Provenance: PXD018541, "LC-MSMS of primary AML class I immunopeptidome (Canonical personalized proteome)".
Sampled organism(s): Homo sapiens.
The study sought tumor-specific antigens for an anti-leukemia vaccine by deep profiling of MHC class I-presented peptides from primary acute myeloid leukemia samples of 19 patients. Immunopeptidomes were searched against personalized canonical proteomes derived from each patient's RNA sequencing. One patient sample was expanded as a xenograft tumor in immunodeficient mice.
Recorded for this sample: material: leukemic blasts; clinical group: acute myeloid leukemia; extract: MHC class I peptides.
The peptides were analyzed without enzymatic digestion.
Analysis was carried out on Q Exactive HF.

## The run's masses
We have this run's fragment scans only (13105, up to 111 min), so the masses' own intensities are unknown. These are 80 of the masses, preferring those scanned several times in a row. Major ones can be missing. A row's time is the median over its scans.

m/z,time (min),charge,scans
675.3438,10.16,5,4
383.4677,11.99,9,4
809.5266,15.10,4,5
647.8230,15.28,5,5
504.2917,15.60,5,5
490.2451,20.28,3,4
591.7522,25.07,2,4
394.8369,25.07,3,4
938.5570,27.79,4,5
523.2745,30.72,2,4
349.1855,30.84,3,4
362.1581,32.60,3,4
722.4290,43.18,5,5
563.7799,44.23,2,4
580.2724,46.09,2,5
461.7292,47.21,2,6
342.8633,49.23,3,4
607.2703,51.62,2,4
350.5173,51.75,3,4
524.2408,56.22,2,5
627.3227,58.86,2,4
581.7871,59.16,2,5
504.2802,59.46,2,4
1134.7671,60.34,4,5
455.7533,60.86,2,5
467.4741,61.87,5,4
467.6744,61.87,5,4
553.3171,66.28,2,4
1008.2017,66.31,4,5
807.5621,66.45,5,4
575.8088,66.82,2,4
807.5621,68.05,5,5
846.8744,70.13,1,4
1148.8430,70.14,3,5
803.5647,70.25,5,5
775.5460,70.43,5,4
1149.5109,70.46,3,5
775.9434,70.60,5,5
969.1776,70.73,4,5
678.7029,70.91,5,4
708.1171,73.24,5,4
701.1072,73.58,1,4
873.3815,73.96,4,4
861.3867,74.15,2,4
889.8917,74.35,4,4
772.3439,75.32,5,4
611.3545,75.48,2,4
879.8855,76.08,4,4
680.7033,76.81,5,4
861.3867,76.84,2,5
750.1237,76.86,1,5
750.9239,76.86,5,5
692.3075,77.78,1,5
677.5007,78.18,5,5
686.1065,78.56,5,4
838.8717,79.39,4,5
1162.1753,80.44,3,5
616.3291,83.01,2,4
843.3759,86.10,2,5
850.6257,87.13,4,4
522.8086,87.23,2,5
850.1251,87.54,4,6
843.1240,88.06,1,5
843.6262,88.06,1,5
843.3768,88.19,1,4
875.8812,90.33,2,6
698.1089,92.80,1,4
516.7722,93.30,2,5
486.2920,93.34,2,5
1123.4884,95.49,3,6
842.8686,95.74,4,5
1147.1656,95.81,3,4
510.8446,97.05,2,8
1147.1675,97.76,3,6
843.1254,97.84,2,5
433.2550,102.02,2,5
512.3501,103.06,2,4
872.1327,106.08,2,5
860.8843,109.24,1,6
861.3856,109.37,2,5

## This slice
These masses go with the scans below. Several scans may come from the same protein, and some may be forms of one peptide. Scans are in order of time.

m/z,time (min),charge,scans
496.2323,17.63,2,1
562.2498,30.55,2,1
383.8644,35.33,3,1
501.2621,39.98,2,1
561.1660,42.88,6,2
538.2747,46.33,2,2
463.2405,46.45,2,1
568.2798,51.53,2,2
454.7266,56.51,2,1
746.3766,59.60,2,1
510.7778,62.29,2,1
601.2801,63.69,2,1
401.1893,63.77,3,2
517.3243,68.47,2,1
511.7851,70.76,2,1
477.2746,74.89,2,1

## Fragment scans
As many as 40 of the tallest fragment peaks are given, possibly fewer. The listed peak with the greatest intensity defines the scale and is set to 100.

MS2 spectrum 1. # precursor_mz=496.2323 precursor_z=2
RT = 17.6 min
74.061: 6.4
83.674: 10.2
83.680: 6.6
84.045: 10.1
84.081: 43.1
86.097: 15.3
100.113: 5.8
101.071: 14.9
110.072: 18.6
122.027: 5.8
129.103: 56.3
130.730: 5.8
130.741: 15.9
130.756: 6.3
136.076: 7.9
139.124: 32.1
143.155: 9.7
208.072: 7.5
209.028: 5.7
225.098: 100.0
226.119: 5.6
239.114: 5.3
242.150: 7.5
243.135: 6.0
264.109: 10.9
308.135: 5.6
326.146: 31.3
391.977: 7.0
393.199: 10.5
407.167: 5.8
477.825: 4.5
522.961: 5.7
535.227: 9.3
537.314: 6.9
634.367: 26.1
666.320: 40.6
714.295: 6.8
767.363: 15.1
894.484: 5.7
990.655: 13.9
Best candidate: SHTPGDHQI - 90%
Source protein: Transmembrane emp24 domain-containing protein 4 (TMED4, Q7Z7H5)
Assignments: 225.098 b2; 666.320 y6; 326.146 b3; 110.072 immonium H; 86.097 immonium L/I; 767.363 y7; 101.071 immonium Q; 84.045 immonium Q-NH3; 535.227 int. PGDHQ; 242.150 y2-H2O; 714.295 b7-H2O; 74.061 immonium T; 243.135 y2-NH3; 407.167 int. PGDH; 308.135 b3-H2O

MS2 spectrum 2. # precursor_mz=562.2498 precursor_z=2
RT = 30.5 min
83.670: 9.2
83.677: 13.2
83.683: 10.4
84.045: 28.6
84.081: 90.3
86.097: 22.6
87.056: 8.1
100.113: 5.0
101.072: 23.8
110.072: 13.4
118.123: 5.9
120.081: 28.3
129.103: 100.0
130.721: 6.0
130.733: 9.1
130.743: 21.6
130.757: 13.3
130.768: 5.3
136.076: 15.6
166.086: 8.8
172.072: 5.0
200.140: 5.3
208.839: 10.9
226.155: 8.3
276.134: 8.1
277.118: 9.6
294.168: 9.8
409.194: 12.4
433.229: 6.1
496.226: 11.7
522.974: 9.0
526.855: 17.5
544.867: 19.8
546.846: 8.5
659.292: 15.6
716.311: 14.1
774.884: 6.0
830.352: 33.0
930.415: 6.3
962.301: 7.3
Best candidate: RHDSYGNQF - 99%
Source protein: AT-rich interactive domain-containing protein 1A (ARID1A, O14497)
Assignments: 830.352 b7; 84.045 immonium Q-NH3; 120.081 immonium F; 101.072 immonium Q; 136.076 immonium Y; 659.292 b5; 716.311 b6; 110.072 immonium H; 409.194 b3; 496.226 b4; 294.168 b2; 277.118 y2-NH3; 166.086 y1; 87.056 immonium N; 276.134 y2-H2O

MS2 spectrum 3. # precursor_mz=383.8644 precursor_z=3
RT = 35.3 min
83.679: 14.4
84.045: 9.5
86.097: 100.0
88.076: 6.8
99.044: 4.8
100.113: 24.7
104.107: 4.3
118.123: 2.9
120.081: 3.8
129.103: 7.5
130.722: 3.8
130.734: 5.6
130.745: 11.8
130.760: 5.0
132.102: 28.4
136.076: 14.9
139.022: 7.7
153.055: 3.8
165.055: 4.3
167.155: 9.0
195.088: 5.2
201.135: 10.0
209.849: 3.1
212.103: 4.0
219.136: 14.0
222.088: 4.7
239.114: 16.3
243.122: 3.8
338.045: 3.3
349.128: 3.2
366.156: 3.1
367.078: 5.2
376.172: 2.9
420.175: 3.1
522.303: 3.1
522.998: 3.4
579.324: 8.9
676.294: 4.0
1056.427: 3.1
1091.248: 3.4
Best candidate: THHYHQTLL - 98%
Source protein: RNA helicase aquarius (AQR, O60306)
Assignments: 86.097 immonium L/I; 132.102 y1; 239.114 b2; 136.076 immonium Y; 84.045 immonium Q-NH3; 676.294 b5; 376.172 b3

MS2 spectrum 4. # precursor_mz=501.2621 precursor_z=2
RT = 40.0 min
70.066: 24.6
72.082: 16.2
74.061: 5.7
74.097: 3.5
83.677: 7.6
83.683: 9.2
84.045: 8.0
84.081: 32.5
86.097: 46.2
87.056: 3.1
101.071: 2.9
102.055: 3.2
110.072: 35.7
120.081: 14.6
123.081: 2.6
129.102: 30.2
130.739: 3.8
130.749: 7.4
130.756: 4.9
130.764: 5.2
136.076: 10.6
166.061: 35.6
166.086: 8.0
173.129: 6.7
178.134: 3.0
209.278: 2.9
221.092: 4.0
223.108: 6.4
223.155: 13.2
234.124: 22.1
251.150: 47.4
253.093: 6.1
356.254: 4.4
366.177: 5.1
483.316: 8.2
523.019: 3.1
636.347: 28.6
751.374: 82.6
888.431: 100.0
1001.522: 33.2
Best candidate: IHDSRVAGF - 99%
Source protein: Torsin-1A-interacting protein 2, isoform IFRG15 (TOR1AIP2, Q9H496)
Assignments: 888.431 y8; 751.374 y7; 251.150 b2; 86.097 immonium L/I; 110.072 immonium H; 1001.522 precursor; 636.347 y6; 72.082 immonium V; 120.081 immonium F; 223.155 a2; 166.086 y1; 223.108 y2; 253.093 int. HD; 366.177 b3

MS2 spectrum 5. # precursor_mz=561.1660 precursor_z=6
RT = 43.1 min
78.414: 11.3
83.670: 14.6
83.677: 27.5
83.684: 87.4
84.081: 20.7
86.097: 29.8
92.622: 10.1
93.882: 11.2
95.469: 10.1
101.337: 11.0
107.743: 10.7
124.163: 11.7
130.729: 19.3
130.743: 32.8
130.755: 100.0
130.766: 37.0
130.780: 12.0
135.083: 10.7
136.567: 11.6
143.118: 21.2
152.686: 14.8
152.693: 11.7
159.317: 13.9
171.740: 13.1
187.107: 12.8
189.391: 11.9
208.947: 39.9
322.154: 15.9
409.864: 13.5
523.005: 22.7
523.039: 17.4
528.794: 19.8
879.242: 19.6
Best candidate: none found

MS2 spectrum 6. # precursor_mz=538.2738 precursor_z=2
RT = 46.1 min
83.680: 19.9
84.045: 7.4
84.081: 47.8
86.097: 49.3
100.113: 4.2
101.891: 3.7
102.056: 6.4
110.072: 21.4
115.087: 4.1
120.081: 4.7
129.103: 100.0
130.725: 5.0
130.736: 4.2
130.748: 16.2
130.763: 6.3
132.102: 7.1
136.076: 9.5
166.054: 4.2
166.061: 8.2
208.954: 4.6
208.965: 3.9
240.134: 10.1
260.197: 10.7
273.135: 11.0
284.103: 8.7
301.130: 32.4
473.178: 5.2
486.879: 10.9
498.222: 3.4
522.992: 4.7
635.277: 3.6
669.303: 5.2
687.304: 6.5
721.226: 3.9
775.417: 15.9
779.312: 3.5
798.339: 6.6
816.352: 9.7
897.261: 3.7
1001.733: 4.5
Best candidate: YHGDLTEKL - 99%
Source protein: TBC1 domain family member 9B (TBC1D9B, Q66K14)
Assignments: 86.097 immonium L/I; 84.081 immonium K-NH3; 301.130 b2; 110.072 immonium H; 775.417 y7; 273.135 a2; 260.197 y2; 816.352 b7; 136.076 immonium Y; 84.045 immonium E-H2O; 132.102 y1; 798.339 b7-H2O; 687.304 b6; 102.056 immonium E; 669.303 b6-H2O; 473.178 b4

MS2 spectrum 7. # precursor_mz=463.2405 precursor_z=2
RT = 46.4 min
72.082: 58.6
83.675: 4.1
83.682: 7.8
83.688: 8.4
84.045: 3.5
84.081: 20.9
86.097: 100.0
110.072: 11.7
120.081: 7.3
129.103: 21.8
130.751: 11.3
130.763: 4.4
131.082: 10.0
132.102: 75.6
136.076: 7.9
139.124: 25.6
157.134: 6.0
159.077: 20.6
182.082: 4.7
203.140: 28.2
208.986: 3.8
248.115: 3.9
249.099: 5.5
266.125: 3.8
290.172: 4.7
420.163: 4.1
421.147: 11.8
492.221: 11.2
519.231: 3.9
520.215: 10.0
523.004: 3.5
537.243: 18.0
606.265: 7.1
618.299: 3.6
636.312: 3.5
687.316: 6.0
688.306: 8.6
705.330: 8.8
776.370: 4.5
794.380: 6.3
Best candidate: QHGDVVSAI - 99%
Source protein: Na(+)/H(+) exchange regulatory cofactor NHE-RF1 (NHERF1, O14745)
Assignments: 86.097 immonium L/I; 132.102 y1; 72.082 immonium V; 203.140 y2; 159.077 int. SA; 537.243 b5; 421.147 b4-NH3; 110.072 immonium H; 131.082 int. SA-CO; 520.215 b5-NH3; 705.330 b7-H2O; 794.380 b8; 249.099 b2-NH3; 290.172 y3; 776.370 b8-H2O; 420.163 b4-H2O; 519.231 b5-H2O; 248.115 b2-H2O; 266.125 b2; 618.299 b6-H2O; 636.312 b6; 84.045 immonium Q-NH3

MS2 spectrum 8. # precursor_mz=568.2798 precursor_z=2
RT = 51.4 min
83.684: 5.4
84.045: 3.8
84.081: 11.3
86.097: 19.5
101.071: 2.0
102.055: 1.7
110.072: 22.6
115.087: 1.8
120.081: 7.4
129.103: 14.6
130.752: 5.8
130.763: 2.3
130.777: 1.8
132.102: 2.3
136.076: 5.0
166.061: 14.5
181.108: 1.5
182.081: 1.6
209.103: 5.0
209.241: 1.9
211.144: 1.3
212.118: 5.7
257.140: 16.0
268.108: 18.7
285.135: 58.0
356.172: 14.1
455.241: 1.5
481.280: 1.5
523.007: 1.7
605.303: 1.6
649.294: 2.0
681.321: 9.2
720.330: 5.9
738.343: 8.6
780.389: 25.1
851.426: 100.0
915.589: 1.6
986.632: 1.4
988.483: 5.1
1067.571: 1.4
Best candidate: FHAVYRDDL - 99%
Source protein: Protein S100-A8 (S100A8, P05109)
Assignments: 851.426 y7; 285.135 b2; 780.389 y6; 110.072 immonium H; 86.097 immonium L/I; 257.140 a2; 356.172 b3; 681.321 y5; 120.081 immonium F; 988.483 y8; 209.103 int. HA; 136.076 immonium Y; 132.102 y1; 181.108 int. HA-CO; 455.241 b4

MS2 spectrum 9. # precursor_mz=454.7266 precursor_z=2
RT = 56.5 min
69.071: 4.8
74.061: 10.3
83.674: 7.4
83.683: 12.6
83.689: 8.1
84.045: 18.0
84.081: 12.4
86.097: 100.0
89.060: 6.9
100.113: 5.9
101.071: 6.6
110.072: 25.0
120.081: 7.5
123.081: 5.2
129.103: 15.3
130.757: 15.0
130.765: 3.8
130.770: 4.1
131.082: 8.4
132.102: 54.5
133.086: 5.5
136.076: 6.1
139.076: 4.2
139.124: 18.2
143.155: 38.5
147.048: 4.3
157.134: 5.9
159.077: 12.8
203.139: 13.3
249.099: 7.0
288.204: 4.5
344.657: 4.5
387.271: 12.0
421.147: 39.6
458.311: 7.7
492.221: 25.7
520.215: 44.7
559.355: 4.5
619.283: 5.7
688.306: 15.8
Relative to scan 7, the neutral mass is about 17.03 Da lighter. Recurring here: scan 7's y1 and y2. Moved by the same mass: scan 7's b2 to 249.099, b5 to 520.215, b6 to 619.283.
Best candidate: [Gln->pyro-Glu]-QHGDVVSAI - 99%
Source protein: Na(+)/H(+) exchange regulatory cofactor NHE-RF1 (NHERF1, O14745)
Assignments: 86.097 immonium L/I; 132.102 y1; 520.215 b5; 421.147 b4; 492.221 a5; 110.072 immonium H; 84.045 a1; 688.306 b7-H2O; 203.139 y2; 159.077 int. SA; 131.082 int. SA-CO; 249.099 b2; 101.071 immonium Q; 619.283 b6; 344.657 b7-H2O^2

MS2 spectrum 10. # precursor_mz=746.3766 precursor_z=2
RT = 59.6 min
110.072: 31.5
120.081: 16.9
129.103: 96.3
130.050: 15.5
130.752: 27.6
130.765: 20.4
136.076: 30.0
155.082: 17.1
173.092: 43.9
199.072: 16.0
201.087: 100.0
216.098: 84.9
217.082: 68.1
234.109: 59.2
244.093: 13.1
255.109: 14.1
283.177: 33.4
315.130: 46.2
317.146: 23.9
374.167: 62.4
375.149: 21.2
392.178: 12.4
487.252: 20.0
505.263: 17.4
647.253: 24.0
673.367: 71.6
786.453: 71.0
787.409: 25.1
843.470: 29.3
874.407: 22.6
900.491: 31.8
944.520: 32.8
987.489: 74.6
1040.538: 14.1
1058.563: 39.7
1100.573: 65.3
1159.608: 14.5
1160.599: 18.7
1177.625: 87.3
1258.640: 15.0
Best candidate: AENPGKYNILGTNT - 90%
Source protein: Heterogeneous nuclear ribonucleoprotein U (HNRNPU, Q00839)
Assignments: 201.087 b2; 1177.625 y11; 216.098 y2-H2O; 987.489 b9; 673.367 int. PGKYNI; 217.082 y2-NH3; 1100.573 b10; 374.167 y4-H2O; 234.109 y2; 315.130 b3; 173.092 a2; 283.177 int. PGK; 136.076 immonium Y; 317.146 y3-H2O; 874.407 b8; 375.149 y4-NH3; 487.252 y5-H2O; 1160.599 y11-NH3; 505.263 y5; 155.082 int. PG; 1258.640 b12; 1159.608 y11-H2O; 244.093 int. EN; 392.178 y4

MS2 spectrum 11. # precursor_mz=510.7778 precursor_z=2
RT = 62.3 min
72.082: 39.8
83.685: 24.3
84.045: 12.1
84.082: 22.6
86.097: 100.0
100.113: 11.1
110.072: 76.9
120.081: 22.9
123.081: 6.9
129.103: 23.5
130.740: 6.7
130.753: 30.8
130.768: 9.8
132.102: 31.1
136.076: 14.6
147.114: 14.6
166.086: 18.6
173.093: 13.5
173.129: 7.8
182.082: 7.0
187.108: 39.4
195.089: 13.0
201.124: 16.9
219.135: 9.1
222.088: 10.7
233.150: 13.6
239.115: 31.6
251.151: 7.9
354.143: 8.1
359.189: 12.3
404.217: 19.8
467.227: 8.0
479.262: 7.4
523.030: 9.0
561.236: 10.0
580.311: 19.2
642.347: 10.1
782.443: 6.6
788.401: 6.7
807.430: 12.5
Best candidate: THDLLHATL - 99%
Source protein: Zinc finger protein 90 homolog (ZFP90, Q8TF47)
Assignments: 86.097 immonium L/I; 110.072 immonium H; 239.115 b2; 132.102 y1; 580.311 b5; 233.150 y2; 173.093 int. AT; 359.189 b6^2; 354.143 b3; 467.227 b4; 251.151 int. LH; 479.262 int. HDLL; 788.401 b7; 782.443 y7

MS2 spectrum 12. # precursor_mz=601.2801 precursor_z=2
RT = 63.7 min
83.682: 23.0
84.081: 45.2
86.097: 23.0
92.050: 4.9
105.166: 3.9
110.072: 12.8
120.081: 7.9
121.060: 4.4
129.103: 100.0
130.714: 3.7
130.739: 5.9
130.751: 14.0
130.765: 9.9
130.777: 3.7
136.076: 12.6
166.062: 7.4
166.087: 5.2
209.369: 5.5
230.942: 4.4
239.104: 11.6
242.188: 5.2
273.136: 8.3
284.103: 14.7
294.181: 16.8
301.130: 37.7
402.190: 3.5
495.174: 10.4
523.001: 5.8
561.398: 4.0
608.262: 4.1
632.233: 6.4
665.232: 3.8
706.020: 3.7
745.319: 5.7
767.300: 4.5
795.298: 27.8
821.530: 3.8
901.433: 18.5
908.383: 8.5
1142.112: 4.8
Best candidate: YHSDEYIKF - 99%
Source protein: Histone deacetylase 2 (HDAC2, Q92769)
Assignments: 84.081 immonium K-NH3; 301.130 b2; 795.298 b6; 86.097 immonium L/I; 901.433 y7; 294.181 y2; 110.072 immonium H; 136.076 immonium Y; 495.174 int. SDEY; 908.383 b7; 273.136 a2; 120.081 immonium F; 632.233 b5; 166.087 y1; 767.300 a6

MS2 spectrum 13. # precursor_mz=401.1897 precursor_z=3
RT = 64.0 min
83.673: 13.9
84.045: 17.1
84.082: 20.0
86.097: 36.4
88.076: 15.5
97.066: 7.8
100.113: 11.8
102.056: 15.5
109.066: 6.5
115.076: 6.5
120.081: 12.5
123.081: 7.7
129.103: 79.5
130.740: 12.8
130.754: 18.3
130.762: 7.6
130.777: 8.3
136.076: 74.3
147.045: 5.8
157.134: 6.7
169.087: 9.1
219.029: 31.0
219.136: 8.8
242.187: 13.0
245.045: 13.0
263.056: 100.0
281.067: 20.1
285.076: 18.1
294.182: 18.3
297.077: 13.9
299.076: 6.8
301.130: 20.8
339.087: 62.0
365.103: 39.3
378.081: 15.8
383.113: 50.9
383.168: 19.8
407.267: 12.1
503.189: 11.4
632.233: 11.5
The same neutral mass as scan 12, at another charge and at about the same time. Shared peaks include that scan's b2, b5 and y2.
Best candidate: YHSDEYIKF - 99%
Source protein: Histone deacetylase 2 (HDAC2, Q92769)
Assignments: 136.076 immonium Y; 86.097 immonium L/I; 301.130 b2; 84.082 immonium K-NH3; 294.182 y2; 84.045 immonium E-H2O; 102.056 immonium E; 120.081 immonium F; 407.267 y3; 632.233 b5; 503.189 b4

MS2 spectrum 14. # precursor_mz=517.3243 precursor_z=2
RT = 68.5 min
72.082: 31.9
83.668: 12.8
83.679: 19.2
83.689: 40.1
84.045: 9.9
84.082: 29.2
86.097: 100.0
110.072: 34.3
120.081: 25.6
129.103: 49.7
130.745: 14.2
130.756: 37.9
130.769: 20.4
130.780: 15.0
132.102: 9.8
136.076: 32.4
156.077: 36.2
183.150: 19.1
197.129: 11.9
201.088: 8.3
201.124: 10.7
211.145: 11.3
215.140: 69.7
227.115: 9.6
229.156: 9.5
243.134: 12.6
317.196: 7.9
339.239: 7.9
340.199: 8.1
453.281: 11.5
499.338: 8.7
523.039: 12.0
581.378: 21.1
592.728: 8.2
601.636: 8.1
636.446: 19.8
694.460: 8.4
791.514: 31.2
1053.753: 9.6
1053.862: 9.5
Best candidate: EIPLKILAH - 99%
Source protein: Insulin-like growth factor 2 mRNA-binding protein 2 (IGF2BP2, Q9Y6M1) (or a close relative)
Assignments: 86.097 immonium L/I; 215.140 a2; 156.077 y1; 110.072 immonium H; 791.514 y7; 84.082 immonium K-NH3; 581.378 y5; 636.446 int. PLKILA; 183.150 int. IP-CO; 243.134 b2; 453.281 y4; 211.145 int. IP; 84.045 immonium E-H2O; 227.115 y2; 694.460 b6; 340.199 y3; 339.239 int. PLK

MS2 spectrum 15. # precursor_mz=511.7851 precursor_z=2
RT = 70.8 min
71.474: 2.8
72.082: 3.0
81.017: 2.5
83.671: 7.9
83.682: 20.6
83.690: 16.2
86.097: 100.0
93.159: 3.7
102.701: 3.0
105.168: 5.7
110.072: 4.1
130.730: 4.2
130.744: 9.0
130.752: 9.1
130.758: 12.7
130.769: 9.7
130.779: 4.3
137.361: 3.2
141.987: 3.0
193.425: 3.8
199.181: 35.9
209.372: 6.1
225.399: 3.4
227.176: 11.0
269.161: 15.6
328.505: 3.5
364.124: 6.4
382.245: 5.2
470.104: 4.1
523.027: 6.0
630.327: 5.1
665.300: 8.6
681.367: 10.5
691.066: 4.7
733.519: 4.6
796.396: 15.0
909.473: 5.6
Best candidate: ILDGNQLHI - 99%
Source protein: Cold shock domain-containing protein E1 (CSDE1, O75534)
Assignments: 86.097 immonium L/I; 199.181 a2; 269.161 y2; 796.396 y7; 227.176 b2; 681.367 y6; 909.473 y8; 382.245 y3; 110.072 immonium H

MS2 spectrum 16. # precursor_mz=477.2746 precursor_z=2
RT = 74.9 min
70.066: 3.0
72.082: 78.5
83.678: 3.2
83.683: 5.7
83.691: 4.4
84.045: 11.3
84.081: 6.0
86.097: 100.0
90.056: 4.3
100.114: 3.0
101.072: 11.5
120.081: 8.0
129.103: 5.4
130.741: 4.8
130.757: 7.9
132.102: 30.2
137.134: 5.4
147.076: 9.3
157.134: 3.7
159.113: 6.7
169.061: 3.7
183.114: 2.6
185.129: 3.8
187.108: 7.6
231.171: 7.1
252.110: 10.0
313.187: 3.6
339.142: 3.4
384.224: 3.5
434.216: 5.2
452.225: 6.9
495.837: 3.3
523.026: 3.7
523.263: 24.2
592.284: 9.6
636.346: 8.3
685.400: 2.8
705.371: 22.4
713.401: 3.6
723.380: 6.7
Best candidate: NHSLAISVI - 98%
Source protein: Secretory carrier-associated membrane protein 2 (SCAMP2, O15127)
Assignments: 86.097 immonium L/I; 72.082 immonium V; 132.102 y1; 523.263 b5; 705.371 b7-H2O; 252.110 b2; 636.346 b6; 187.108 int. SV; 231.171 y2; 452.225 b4; 159.113 int. SV-CO; 723.380 b7; 434.216 b4-H2O; 185.129 int. LA; 157.134 int. LA-CO; 339.142 b3

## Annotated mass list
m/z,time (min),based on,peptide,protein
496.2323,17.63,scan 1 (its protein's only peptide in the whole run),SHTPGDHQI,TMED4 (rests on one peptide)
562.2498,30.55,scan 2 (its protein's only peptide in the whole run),RHDSYGNQF,ARID1A (rests on one peptide)
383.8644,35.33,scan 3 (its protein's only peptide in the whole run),THHYHQTLL,AQR (rests on one peptide)
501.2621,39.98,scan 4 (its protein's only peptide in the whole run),IHDSRVAGF,TOR1AIP2 (rests on one peptide)
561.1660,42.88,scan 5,unknown,-
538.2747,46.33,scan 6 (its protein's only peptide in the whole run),YHGDLTEKL,TBC1D9B (rests on one peptide)
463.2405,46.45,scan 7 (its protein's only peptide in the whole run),QHGDVVSAI,NHERF1 (rests on one peptide)
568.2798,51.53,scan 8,FHAVYRDDL,S100A8
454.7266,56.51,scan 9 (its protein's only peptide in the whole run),[Gln->pyro-Glu]-QHGDVVSAI,NHERF1 (rests on one peptide)
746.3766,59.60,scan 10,AENPGKYNILGTNT,HNRNPU
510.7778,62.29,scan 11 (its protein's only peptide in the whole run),THDLLHATL,ZFP90 (rests on one peptide)
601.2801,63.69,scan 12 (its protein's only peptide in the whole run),YHSDEYIKF,HDAC2 (rests on one peptide)
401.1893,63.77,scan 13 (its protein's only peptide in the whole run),YHSDEYIKF,HDAC2 (rests on one peptide)
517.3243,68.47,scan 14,EIPLKILAH,IGF2BP2 (or a close relative)
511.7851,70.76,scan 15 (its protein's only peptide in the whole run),ILDGNQLHI,CSDE1 (rests on one peptide)
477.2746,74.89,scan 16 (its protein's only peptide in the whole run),NHSLAISVI,SCAMP2 (rests on one peptide)